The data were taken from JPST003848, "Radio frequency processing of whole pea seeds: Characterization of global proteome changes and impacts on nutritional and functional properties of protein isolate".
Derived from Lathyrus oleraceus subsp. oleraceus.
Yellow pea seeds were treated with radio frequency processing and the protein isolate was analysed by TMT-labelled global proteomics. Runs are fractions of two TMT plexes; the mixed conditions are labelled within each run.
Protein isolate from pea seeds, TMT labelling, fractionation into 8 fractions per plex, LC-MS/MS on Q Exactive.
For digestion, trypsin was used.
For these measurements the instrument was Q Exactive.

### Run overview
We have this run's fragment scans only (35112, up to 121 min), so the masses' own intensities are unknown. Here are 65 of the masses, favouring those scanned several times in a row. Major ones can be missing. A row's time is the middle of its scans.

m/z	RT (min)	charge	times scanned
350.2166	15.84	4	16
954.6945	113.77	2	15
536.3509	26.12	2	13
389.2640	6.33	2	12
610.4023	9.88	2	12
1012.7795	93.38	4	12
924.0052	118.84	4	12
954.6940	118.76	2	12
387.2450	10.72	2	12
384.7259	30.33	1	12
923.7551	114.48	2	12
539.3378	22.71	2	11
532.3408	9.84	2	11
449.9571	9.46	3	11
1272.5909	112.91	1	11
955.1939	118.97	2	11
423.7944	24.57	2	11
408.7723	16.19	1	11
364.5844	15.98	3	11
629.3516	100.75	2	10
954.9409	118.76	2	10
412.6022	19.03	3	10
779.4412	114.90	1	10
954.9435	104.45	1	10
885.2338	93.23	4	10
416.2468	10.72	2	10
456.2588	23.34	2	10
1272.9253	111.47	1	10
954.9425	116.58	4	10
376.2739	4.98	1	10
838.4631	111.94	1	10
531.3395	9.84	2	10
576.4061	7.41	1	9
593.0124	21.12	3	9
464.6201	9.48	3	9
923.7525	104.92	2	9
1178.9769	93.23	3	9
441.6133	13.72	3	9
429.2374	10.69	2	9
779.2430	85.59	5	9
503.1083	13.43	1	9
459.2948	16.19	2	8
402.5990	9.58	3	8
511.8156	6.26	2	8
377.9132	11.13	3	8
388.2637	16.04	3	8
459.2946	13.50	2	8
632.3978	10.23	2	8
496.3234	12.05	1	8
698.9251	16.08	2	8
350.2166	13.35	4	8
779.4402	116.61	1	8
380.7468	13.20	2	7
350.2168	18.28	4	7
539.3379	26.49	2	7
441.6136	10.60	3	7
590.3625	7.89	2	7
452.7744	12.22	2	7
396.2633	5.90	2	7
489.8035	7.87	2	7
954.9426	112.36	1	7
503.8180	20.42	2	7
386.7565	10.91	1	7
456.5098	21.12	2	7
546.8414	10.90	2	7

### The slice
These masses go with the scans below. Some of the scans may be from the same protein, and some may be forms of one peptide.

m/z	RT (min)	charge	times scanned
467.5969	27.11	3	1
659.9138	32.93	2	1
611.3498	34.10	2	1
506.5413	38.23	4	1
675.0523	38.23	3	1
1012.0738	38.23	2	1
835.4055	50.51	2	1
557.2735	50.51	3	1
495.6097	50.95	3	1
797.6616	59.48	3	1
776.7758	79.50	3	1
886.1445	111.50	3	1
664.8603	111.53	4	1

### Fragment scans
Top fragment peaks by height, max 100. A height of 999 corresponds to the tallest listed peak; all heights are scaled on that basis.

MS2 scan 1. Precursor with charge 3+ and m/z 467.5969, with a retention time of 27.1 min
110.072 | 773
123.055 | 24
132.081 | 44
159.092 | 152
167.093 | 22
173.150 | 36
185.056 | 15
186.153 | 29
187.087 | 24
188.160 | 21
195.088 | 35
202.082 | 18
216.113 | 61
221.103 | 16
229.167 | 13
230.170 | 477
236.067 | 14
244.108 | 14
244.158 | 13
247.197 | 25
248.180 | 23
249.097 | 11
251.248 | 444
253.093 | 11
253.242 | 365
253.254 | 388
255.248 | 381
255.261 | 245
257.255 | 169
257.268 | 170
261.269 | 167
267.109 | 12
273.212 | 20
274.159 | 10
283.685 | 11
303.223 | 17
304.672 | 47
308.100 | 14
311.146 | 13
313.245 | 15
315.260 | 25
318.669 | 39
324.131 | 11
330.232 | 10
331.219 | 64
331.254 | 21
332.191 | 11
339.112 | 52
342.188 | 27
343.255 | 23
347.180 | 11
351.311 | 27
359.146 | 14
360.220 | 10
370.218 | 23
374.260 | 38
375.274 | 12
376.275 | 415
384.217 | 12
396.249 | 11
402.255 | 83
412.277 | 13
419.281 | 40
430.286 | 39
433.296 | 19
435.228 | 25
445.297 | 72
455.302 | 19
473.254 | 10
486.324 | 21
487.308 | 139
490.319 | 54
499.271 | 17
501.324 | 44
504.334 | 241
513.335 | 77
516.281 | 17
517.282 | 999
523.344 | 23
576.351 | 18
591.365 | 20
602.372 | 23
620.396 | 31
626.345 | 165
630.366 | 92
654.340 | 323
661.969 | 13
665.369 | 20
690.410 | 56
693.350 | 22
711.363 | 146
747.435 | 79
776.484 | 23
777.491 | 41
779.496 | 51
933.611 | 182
Annotated peaks: y1+ +K(+229.16) (376.28), y2+ +Q (504.33), y3+ +W (690.41), y4+ +G (747.44), b1+ +(+229.16)-T (331.22), b2+ +A (402.26), b3+ +D (517.28), b4+ +H (654.34), b5+ +G (711.36), y2-H2O+ (486.32), y2-NH3+ (487.31), y2-NH3++ (244.16), b3-H2O+ (499.27), b4-H2O++ (318.67), b5-H2O+ (693.35), b5-H2O++ (347.18), a1+ (303.22), a2+ (374.26), a4+ (626.35), internal-HG-CO (167.09), internal-HG (195.09), internal-GW-CO (216.11), internal-GW (244.11), internal-DH (253.09), internal-ADH (324.13), imm(H) (110.07), imm(W) (159.09), whole tag (230.17)
Best candidate: (+229.16)-TADHGWQK(+229.16)
Confidence: near certain
Other possibilities: none in contention

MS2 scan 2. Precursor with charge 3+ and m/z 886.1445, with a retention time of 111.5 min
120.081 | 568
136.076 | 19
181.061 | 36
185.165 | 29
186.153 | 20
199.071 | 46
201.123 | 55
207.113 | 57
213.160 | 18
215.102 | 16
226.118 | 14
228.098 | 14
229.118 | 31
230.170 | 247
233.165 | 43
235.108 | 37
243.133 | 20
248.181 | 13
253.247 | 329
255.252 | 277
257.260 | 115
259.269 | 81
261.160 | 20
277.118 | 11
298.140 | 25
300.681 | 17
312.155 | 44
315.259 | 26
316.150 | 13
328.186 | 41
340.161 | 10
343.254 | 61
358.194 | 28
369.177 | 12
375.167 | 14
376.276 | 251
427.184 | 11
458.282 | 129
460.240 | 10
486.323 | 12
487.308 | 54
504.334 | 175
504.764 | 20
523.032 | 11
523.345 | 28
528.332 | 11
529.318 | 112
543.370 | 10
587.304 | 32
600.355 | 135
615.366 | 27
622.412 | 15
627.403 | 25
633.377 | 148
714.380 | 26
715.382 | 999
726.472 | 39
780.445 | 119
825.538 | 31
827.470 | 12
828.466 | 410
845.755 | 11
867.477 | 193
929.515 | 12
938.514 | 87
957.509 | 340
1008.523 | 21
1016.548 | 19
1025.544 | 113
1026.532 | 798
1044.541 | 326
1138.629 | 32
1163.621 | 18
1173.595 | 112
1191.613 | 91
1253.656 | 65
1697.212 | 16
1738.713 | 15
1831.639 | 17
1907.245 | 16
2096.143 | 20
Annotated peaks: y1+ +K(+229.16) (376.28), y2+ +Q (504.33), y3+ +E (633.38), y4+ +F (780.45), y5+ +S (867.48), y6+ +A (938.51), y7+ +S (1025.54), y8+ +I (1138.63), y9+ +D (1253.66), b1+ +(+229.16)-I (343.25), b2+ +D (458.28), b3+ +A (529.32), b4+ +A (600.36), b5+ +D (715.38), b6+ +L (828.47), b7+ +E (957.51), b8+ +S (1044.54), b9+ +F (1191.61), y2-H2O+ (486.32), y2-NH3+ (487.31), y3-H2O+ (615.37), y7-NH3+ (1008.52), y7-NH3++ (504.76), b8-H2O+ (1026.53), b9-H2O+ (1173.60), a1+ (315.26), a7+ (929.52), a8+ (1016.55), a9+ (1163.62), internal-LV-CO (185.17), internal-IS (201.12), internal-SF-CO (207.11), internal-LV (213.16), internal-VD (215.10), internal-DL (229.12), internal-FL-CO (233.17), internal-SF (235.11), internal-LE (243.13), internal-FL (261.16), internal-FE (277.12), internal-DIS-H2O (298.14), internal-DIS (316.15), internal-LVD (328.19), imm(F) (120.08), whole tag (230.17)
Best candidate: (+229.16)-IDAADLESFLVDISASFEQK(+229.16)
Confidence: near certain
Other possibilities: none in contention
Apparently also in the isolation window: (+229.16)-GQLVVVPQNFVVAEQAGEEEGLEYVVFK(+229.16), 4+, precursor 884.73. Ions: y2+ (523.35), b3+ (528.33), y3+ (622.41), b4+ (627.40), b5+ (726.47), b6+ (825.54)

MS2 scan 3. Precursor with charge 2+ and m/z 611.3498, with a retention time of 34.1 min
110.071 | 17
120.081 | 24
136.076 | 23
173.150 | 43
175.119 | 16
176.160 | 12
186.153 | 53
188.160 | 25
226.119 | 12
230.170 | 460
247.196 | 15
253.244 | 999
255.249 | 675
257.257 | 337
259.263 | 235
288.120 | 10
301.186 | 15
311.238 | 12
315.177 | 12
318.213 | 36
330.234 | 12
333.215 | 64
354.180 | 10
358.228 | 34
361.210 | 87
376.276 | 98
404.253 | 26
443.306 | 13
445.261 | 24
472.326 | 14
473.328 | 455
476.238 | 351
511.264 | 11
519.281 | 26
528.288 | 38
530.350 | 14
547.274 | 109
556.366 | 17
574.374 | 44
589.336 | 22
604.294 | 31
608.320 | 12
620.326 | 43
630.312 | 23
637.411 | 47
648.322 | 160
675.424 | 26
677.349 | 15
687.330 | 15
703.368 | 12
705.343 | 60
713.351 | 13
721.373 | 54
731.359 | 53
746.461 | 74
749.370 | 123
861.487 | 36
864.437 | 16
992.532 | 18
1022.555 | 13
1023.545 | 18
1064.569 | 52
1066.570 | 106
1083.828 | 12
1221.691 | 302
Annotated peaks: y1+ +K(+229.16) (376.28), y2+ +P (473.33), y3+ +T (574.37), y4+ +T (675.42), y5+ +A (746.46), y6+ +D (861.49), b1+ +(+229.16)-M (361.21), b2+ +D (476.24), b3+ +A (547.27), b4+ +T (648.32), b5+ +T (749.37), y3-H2O+ (556.37), b4-H2O+ (630.31), b5-H2O+ (731.36), a1+ (333.22), a3+ (519.28), a4+ (620.33), a5+ (721.37), precursor+ (1221.69), internal-DAT (288.12), whole tag (230.17)
Best candidate: (+229.16)-MDATTPK(+229.16)
Confidence: near certain
Other possibilities: none in contention

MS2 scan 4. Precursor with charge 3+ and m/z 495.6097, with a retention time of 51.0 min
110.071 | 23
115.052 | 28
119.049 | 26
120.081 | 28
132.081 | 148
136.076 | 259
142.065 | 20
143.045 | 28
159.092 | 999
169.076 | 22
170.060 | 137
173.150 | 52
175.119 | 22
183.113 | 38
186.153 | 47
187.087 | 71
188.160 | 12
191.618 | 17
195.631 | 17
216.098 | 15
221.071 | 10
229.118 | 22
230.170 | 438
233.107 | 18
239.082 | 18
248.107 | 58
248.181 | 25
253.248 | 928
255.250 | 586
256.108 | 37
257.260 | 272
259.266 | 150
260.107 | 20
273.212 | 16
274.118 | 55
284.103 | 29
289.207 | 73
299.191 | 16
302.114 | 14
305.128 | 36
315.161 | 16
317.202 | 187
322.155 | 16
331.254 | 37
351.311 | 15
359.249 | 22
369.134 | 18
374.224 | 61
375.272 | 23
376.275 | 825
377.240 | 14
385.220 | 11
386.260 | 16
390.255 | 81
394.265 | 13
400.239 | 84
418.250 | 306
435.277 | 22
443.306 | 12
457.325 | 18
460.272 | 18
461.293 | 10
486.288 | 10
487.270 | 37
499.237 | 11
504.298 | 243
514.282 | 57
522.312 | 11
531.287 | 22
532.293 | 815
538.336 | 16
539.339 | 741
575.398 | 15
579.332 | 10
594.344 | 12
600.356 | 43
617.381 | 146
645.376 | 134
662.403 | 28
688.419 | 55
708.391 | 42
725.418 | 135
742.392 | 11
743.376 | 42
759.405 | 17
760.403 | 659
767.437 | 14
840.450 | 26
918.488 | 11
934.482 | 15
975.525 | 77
Annotated peaks: y1+ +K(+229.16) (376.28), y2+ +Y (539.34), y3+ +W (725.42), y4+ +D (840.45), b1+ +(+229.16)-S (317.20), b2+ +T (418.25), b3+ +N (532.29), b4+ +L (645.38), b5+ +D (760.40), y1-NH3+ (359.25), y2-NH3+ (522.31), y3-NH3+ (708.39), b2-H2O+ (400.24), b3-H2O+ (514.28), b5-H2O+ (742.39), b5-NH3+ (743.38), a1+ (289.21), a2+ (390.26), a3+ (504.30), a4+ (617.38), internal-TN (216.10), internal-LD (229.12), internal-DW-CO (274.12), internal-DW (302.11), imm(Y) (136.08), imm(W) (159.09), whole tag (230.17)
Best candidate: (+229.16)-STNLDWYK(+229.16)
Confidence: near certain
Other possibilities: none in contention

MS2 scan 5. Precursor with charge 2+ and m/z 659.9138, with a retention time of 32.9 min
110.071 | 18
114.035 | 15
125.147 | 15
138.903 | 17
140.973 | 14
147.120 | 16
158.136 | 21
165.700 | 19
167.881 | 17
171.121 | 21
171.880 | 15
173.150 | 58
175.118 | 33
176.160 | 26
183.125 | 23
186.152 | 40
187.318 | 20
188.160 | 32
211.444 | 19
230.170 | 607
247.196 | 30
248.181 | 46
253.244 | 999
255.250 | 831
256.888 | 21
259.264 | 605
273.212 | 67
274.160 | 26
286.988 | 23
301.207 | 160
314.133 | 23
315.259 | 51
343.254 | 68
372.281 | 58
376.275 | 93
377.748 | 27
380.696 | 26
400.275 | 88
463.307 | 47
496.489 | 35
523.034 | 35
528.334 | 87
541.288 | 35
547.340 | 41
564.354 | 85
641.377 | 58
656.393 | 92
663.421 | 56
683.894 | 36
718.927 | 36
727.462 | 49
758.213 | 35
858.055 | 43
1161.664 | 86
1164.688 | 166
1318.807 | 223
Annotated peaks: y1+ +K(+229.16) (376.28), y2+ +S (463.31), y3+ +T (564.35), y4+ +V (663.42), b1+ +(+229.16)-A (301.21), b2+ +V (400.28), b3+ +Q (528.33), b4+ +Q (656.39), a1+ (273.21), a2+ (372.28), precursor+ (1318.81), whole tag (230.17)
Best candidate: (+229.16)-AVQQVTSK(+229.16)
Confidence: very likely
Other possibilities: none in contention

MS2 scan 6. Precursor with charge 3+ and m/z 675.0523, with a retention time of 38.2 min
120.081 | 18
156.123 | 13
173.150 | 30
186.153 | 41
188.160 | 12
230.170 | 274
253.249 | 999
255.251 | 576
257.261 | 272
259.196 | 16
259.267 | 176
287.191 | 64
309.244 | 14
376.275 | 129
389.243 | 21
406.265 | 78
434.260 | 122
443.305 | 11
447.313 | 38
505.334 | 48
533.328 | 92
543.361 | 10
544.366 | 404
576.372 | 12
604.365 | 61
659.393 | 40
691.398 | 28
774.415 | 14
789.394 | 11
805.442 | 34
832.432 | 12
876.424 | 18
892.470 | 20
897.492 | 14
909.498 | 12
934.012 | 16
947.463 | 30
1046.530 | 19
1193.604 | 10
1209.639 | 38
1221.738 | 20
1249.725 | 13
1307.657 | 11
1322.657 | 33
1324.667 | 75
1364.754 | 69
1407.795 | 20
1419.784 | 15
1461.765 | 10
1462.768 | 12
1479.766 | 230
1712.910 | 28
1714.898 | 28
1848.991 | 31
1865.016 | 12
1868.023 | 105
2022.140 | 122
Annotated peaks: y1+ +K(+229.16) (376.28), y2+ +A (447.31), y3+ +P (544.37), y4+ +D (659.39), y5+ +D (774.42), y9+ (1419.78), b1+ +(+229.16)-G (287.19), b2+ +F (434.26), b3+ +V (533.33), b4+ +A (604.37), b5+ +S (691.40), b6+ +N (805.44), b7+ +S (892.47), b8+ +K(+229.16) (1249.73), b9+ +D (1364.75), b10-H2O+ (1461.77), b10-NH3+ (1462.77), a1+ (259.20), a2+ (406.27), a3+ (505.33), a4+ (576.37), a8+ (1221.74), imm(F) (120.08), whole tag (230.17)
Best candidate: (+229.16)-GFVASNSK(+229.16)DDPAK(+229.16)
Confidence: near certain
Other possibilities: none in contention

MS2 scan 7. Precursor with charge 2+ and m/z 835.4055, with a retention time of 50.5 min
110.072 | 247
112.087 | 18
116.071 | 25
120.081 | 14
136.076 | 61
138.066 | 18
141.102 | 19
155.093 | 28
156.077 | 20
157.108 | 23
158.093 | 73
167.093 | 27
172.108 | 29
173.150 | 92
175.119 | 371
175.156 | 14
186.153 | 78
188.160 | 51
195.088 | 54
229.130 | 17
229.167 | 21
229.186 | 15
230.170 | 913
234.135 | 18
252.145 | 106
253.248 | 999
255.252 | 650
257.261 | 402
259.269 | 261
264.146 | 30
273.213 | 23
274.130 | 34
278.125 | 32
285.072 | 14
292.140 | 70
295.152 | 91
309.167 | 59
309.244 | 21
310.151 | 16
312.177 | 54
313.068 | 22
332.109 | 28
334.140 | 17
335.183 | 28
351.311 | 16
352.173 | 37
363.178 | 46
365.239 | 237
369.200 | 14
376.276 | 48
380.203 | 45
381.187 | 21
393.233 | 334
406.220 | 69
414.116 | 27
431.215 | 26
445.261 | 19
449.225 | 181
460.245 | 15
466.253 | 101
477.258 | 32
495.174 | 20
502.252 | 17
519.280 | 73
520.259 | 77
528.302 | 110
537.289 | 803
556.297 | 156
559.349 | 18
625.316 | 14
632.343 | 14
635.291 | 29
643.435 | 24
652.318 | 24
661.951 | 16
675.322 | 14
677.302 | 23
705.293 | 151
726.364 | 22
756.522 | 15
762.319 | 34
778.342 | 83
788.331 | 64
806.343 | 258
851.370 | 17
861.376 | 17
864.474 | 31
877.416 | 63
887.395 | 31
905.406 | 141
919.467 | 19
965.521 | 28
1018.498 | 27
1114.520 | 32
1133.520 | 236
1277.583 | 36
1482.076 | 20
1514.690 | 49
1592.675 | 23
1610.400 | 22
Annotated peaks: y1+ +R (175.12), y2+ +H (312.18), y3+ +G (369.20), y4+ +P (466.25), y5+ +A (537.29), y6+ +D (652.32), y8+ +VI (864.47), y9+ +T (965.52), y10+ +C[+45.9877] (1114.52), y11+ +Y (1277.58), b1+ +[+229.1629]-Y (393.23), b2+ +Y (556.30), b3+ +C[+45.9877] (705.29), b4+ +T (806.34), b5+ +V (905.41), b6+ +I (1018.50), b7+ +D (1133.52), y1-H2O+ (157.11), y1-NH3+ (158.09), y2-NH3+ (295.15), y3-NH3+ (352.17), y4-NH3+ (449.23), y5-NH3+ (520.26), y6-NH3+ (635.29), b4-H2O+ (788.33), b5-H2O+ (887.40), a1+ (365.24), a2+ (528.30), a3+ (677.30), a4+ (778.34), a5+ (877.42), internal-GH-CO (167.09), internal-GH (195.09), internal-YC[+45.9877]-CO (285.07), internal-PGH (292.14), internal-YC[+45.9877] (313.07), internal-APGH (363.18), internal-YC[+45.9877]T (414.12), imm(H) (110.07), imm(R-NH3) (112.09), imm(Y) (136.08), whole tag (230.17)
Best candidate: [+229.1629]-YYC[+45.9877]TVIDAPGHR
Confidence: very likely
Other possibilities: none in contention

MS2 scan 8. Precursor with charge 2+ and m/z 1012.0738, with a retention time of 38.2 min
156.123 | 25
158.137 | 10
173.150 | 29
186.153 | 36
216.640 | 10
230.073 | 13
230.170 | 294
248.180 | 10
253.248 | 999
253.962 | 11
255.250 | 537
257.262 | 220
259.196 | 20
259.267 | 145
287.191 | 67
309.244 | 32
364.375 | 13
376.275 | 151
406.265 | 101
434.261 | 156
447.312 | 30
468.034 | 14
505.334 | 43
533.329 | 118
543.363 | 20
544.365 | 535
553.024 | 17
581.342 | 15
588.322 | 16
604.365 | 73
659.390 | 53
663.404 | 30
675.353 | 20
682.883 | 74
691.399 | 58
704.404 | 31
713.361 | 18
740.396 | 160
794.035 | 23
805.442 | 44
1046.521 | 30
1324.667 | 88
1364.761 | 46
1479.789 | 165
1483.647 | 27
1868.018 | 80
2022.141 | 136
The same neutral mass as scan 6, at another charge and at about the same time. Shared peaks include that scan's b4+, b5+, b6+, b9+, y1+, y2+, y3+ and y4+.
Annotated peaks: y1+ +K(+229.16) (376.28), y2+ +A (447.31), y3+ +P (544.37), y4+ +D (659.39), b1+ +(+229.16)-G (287.19), b2+ +F (434.26), b3+ +V (533.33), b4+ +A (604.37), b5+ +S (691.40), b6+ +N (805.44), b9+ +SK(+229.16)D (1364.76), b9++ (682.88), b10+ +D (1479.79), b10++ (740.40), a1+ (259.20), a2+ (406.27), a3+ (505.33), a5+ (663.40), internal-K(+229.16)DD (588.32), internal-SK(+229.16)DD (675.35), whole tag (230.17)
Best candidate: (+229.16)-GFVASNSK(+229.16)DDPAK(+229.16)
Confidence: near certain
Other possibilities: none in contention

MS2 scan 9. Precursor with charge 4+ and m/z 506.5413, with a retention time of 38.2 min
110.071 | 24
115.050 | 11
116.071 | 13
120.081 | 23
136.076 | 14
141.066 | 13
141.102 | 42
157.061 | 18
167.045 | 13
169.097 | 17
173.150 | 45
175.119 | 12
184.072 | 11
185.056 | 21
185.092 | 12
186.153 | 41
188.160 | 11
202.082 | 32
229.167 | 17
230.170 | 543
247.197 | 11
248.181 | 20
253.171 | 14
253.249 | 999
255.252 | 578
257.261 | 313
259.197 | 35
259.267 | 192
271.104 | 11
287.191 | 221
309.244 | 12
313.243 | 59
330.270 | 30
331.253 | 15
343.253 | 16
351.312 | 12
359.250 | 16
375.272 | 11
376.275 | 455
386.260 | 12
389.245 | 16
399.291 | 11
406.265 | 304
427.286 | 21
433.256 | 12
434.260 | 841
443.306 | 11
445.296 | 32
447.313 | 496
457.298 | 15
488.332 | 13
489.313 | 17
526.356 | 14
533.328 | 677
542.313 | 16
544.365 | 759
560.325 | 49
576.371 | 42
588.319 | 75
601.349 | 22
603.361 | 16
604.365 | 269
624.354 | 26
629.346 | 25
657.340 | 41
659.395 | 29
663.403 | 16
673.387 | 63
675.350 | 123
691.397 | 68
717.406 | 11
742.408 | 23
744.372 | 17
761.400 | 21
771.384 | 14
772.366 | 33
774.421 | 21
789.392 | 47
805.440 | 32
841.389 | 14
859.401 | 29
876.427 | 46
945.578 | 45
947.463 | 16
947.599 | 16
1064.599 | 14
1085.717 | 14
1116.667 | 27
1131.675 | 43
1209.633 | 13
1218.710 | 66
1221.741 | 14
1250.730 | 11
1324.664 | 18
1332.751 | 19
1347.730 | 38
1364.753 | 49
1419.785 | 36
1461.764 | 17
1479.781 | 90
The same neutral mass as scan 6, at another charge and at about the same time. Recurring here: that scan's b6+, b9+, y1+, y2+, y3+, y4+, y5+ and y9+.
Annotated peaks: y1+ +K(+229.16) (376.28), y2+ +A (447.31), y3+ +P (544.37), y4+ +D (659.40), y5+ +D (774.42), y6+ +K(+229.16) (1131.68), y7+ +S (1218.71), y8+ +N (1332.75), y9+ +S (1419.79), b1+ +(+229.16)-G (287.19), b2+ +F (434.26), b3+ +V (533.33), b4+ +A (604.37), b5+ +S (691.40), b6+ +N (805.44), b9+ +SK(+229.16)D (1364.75), b10+ +D (1479.78), y1-NH3+ (359.25), y3-H2O+ (526.36), y7-NH3++ (601.35), b5-H2O+ (673.39), b9-NH3+ (1347.73), b10-H2O+ (1461.76), a1+ (259.20), a2+ (406.27), a4+ (576.37), a5+ (663.40), internal-PA-CO (141.10), internal-PA (169.10), internal-SN-H2O (184.07), internal-SN (202.08), internal-SK(+229.16)-H2O (427.29), internal-SK(+229.16) (445.30), internal-SK(+229.16)D-H2O (542.31), internal-SK(+229.16)D (560.33), internal-K(+229.16)DD (588.32), internal-SK(+229.16)DD (675.35), imm(F) (120.08), whole tag (230.17)
Best candidate: (+229.16)-GFVASNSK(+229.16)DDPAK(+229.16)
Confidence: near certain
Other possibilities: none in contention

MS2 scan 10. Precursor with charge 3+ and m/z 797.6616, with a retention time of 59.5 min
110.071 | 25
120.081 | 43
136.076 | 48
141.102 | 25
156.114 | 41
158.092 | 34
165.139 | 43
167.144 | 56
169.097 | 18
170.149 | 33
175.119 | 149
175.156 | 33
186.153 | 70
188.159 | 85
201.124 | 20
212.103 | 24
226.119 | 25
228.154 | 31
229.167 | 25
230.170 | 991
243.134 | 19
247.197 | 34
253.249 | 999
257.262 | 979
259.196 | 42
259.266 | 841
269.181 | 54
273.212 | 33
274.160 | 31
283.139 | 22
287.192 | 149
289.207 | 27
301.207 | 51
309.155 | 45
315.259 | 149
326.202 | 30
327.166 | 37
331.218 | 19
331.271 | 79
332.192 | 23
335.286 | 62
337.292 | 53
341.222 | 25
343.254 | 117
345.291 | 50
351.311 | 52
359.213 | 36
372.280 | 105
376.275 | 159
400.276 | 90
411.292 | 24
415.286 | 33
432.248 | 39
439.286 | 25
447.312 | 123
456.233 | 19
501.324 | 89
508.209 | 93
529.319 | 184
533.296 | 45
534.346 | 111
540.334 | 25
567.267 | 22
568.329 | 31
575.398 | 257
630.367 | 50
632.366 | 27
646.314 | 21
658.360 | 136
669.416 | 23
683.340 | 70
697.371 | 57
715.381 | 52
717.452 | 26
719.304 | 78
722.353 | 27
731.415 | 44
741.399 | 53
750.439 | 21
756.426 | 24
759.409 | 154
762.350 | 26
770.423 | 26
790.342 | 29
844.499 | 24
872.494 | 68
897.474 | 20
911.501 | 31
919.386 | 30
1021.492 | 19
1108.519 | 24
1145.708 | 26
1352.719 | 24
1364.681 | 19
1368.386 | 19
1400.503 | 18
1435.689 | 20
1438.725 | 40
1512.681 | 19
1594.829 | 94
Annotated peaks: y1+ +R (175.12), b1+ +[+229.1629]-E (359.21), b2+ +C[+45.9877] (508.21), b4+ +PN (719.30), b5+ +A (790.34), b6+ +E (919.39), y1-NH3+ (158.09), a1+ (331.22), a5+ (762.35), imm(H) (110.07), imm(F) (120.08), whole tag (230.17)
Best candidate: [+229.1629]-EC[+45.9877]PNAEC[+45.9877]GAGTFMANHFDR
Confidence: very likely
Other possibilities: none in contention

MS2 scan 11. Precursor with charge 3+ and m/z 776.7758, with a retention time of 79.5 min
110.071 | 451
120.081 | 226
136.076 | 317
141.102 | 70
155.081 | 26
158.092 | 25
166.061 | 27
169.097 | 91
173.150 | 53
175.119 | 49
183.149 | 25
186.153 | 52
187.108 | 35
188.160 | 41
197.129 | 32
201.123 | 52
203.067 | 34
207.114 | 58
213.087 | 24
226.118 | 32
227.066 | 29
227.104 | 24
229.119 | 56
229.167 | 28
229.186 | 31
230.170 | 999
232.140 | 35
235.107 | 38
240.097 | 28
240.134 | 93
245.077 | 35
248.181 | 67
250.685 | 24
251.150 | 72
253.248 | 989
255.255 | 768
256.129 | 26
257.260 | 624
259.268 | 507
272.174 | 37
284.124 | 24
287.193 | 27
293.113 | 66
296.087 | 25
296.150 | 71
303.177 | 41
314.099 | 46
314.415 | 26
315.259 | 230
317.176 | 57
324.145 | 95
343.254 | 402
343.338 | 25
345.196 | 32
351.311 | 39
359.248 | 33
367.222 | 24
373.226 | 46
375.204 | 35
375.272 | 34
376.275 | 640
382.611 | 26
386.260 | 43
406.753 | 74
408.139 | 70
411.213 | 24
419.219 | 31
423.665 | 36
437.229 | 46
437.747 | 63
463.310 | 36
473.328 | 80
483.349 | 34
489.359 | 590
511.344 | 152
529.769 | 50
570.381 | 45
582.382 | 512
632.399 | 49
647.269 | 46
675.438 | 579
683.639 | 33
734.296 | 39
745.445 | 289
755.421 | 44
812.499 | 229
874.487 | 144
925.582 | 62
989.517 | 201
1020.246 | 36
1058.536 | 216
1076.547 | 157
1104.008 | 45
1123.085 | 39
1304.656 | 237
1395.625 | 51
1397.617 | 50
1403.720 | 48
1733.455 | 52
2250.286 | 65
Annotated peaks: y1+ +K(+229.16) (376.28), y2+ +I (489.36), y3+ +W (675.44), y4+ +H (812.50), y4++ (406.75), y5+ +L (925.58), b1+ +(+229.16)-L (343.25), b3+ +PA (511.34), b4+ +A (582.38), b5+ +Y (745.45), b6+ +E (874.49), b7+ +D (989.52), b8+ +S (1076.55), b10+ +VE (1304.66), b11+ +V (1403.72), y1-NH3+ (359.25), b8-H2O+ (1058.54), a1+ (315.26), a3+ (483.35), internal-PA-CO (141.10), internal-PA (169.10), internal-SV (187.11), internal-VE-CO (201.12), internal-DS (203.07), internal-AY-CO (207.11), internal-ED-H2O (227.07), internal-VE (229.12), internal-AY (235.11), internal-PAA (240.13), internal-ED (245.08), internal-LH (251.15), internal-YE (293.11), internal-HW-CO (296.15), internal-HW (324.15), internal-YED (408.14), internal-LHW (437.23), internal-PAAYED (647.27), imm(H) (110.07), imm(Y) (136.08), whole tag (230.17)
Best candidate: (+229.16)-LPAAYEDSVEVLHWIK(+229.16)
Confidence: near certain
Other possibilities: none in contention

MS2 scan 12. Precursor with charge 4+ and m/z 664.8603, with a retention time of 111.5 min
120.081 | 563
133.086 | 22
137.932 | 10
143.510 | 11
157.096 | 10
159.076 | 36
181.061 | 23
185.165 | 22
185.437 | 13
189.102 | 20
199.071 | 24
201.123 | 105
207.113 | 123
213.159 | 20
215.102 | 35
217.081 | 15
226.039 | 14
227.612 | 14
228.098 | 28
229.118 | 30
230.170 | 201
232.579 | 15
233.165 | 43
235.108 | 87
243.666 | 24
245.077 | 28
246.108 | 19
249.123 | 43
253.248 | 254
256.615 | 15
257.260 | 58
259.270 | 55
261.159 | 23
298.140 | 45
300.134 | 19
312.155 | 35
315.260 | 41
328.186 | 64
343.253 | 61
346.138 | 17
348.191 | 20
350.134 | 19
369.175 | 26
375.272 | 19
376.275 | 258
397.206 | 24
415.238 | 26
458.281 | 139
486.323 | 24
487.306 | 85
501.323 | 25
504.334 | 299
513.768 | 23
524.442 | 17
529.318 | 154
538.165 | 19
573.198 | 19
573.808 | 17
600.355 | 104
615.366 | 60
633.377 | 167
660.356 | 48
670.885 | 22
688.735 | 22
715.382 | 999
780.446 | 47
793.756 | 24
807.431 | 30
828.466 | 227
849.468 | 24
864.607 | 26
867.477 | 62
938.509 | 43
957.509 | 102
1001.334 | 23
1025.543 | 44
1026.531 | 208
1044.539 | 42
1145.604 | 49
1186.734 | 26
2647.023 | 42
Same neutral mass as scan 2, in a different charge state and at about the same time. Shared peaks include scan 2's b8+, y1+, y2+, y3+, y4+, y5+, y6+ and y7+.
Annotated peaks: y1+ +K(+229.16) (376.28), y2+ +Q (504.33), y3+ +E (633.38), y4+ +F (780.45), y5+ +S (867.48), y6+ +A (938.51), y7+ +S (1025.54), b1+ +(+229.16)-I (343.25), b2+ +D (458.28), b3+ +A (529.32), b4+ +A (600.36), b5+ +D (715.38), b6+ +L (828.47), b7+ +E (957.51), b8+ +S (1044.54), y2-H2O+ (486.32), y2-NH3+ (487.31), y3-H2O+ (615.37), y5-H2O+ (849.47), b8-H2O+ (1026.53), a1+ (315.26), a3+ (501.32), precursor-H2O++++ (660.36), internal-SA (159.08), internal-LV-CO (185.17), internal-ES-H2O (199.07), internal-IS (201.12), internal-SF-CO (207.11), internal-LV (213.16), internal-VD (215.10), internal-ES (217.08), internal-SAS-H2O (228.10), internal-DL (229.12), internal-FL-CO (233.17), internal-SF (235.11), internal-SAS (246.11), internal-FL (261.16), internal-LVD (328.19), internal-SFL (348.19), imm(F) (120.08), whole tag (230.17)
Best candidate: (+229.16)-IDAADLESFLVDISASFEQK(+229.16)
Confidence: near certain
Other possibilities: none in contention

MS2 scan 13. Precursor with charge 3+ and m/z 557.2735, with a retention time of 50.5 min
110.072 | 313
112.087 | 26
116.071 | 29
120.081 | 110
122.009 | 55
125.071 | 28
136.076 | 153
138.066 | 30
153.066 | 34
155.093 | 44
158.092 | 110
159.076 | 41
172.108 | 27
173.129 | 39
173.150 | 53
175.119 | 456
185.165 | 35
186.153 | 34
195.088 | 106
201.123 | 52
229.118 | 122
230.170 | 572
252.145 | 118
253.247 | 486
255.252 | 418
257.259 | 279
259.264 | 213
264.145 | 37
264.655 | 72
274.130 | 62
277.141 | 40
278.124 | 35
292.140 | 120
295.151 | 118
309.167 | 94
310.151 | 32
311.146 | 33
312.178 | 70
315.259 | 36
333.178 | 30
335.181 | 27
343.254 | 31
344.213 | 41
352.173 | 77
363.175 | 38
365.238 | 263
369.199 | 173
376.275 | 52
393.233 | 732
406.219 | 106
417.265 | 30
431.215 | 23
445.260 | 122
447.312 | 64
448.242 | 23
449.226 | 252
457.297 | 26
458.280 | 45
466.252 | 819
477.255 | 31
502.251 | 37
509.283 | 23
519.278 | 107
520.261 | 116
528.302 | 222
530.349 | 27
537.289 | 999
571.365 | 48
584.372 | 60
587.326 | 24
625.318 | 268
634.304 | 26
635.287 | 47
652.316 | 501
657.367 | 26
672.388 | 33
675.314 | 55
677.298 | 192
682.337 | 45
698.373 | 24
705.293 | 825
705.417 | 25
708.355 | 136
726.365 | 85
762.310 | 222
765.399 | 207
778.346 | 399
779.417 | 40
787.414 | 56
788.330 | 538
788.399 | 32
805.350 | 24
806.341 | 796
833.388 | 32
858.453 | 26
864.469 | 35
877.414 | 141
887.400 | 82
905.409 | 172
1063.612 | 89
The same neutral mass as scan 7, at another charge and at about the same time. The peaks in common include that scan's b5+, y1+, y2+, y3+, y4+, y5+, y6+ and y8+.
Annotated peaks: y1+ +R (175.12), y2+ +H (312.18), y3+ +G (369.20), y4+ +P (466.25), y5+ +A (537.29), y6+ +D (652.32), y7+ +I (765.40), y8+ +V (864.47), b1+ +[+229.1629]-Y (393.23), b3+ +YC[+45.9877] (705.29), b4+ +T (806.34), b5+ +V (905.41), y1-NH3+ (158.09), y2-NH3+ (295.15), y3-NH3+ (352.17), y4-H2O+ (448.24), y4-NH3+ (449.23), y5-NH3+ (520.26), y6-H2O+ (634.30), y6-NH3+ (635.29), b4-H2O+ (788.33), b5-H2O+ (887.40), a1+ (365.24), a2+ (528.30), a3+ (677.30), a4+ (778.35), a5+ (877.41), internal-TV-CO (173.13), internal-GH (195.09), internal-TV (201.12), internal-ID (229.12), internal-PGH (292.14), internal-APGH (363.18), imm(H) (110.07), imm(R-NH3) (112.09), imm(Y) (136.08), whole tag (230.17)
Best candidate: [+229.1629]-YYC[+45.9877]TVIDAPGHR
Confidence: very likely
Other possibilities: none in contention

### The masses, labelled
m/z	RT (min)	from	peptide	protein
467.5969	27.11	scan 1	(+229.16)-TADHGWQK(+229.16)	Transmembrane protein (A0A9D4VL80)
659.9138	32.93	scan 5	(+229.16)-AVQQVTSK(+229.16)	Transmembrane protein (A0A9D4VL80)
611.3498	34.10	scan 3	(+229.16)-MDATTPK(+229.16)	Elongation factor 1-alpha (Q41011)
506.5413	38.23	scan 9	(+229.16)-GFVASNSK(+229.16)DDPAK(+229.16)	a variant or close relative of Elongation factor 1-alpha (Q41011)
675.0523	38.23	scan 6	(+229.16)-GFVASNSK(+229.16)DDPAK(+229.16)	a variant or close relative of Elongation factor 1-alpha (Q41011)
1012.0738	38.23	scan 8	(+229.16)-GFVASNSK(+229.16)DDPAK(+229.16)	a variant or close relative of Elongation factor 1-alpha (Q41011)
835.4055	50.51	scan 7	[+229.1629]-YYC[+45.9877]TVIDAPGHR	a variant or close relative of Elongation factor 1-alpha (Q41011)
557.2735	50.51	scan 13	[+229.1629]-YYC[+45.9877]TVIDAPGHR	a variant or close relative of Elongation factor 1-alpha (Q41011)
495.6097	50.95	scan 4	(+229.16)-STNLDWYK(+229.16)	Elongation factor 1-alpha (Q41011)
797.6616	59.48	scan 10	[+229.1629]-EC[+45.9877]PNAEC[+45.9877]GAGTFMANHFDR	Ubiquitin-40S ribosomal protein S27a (A0A9D4VK46)
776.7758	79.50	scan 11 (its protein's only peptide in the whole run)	(+229.16)-LPAAYEDSVEVLHWIK(+229.16)	Alpha/beta hydrolase fold-3 domain-containing protein (A0A9D4WGW5) (rests on one peptide)
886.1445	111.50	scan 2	(+229.16)-IDAADLESFLVDISASFEQK(+229.16)	Transmembrane protein (A0A9D4VL80)
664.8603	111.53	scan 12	(+229.16)-IDAADLESFLVDISASFEQK(+229.16)	Transmembrane protein (A0A9D4VL80)

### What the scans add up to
- Scans 1, 2, 5 and 12: 3 peptides of Transmembrane protein (KIW84_072066, A0A9D4VL80). These scans cover residues 19-26, 141-160 and 254-261 of its 580 residues.
- Scans 3, 4, 6, 7, 8, 9 and 13: 4 peptides of Elongation factor 1-alpha (Q41011) or of its close relatives.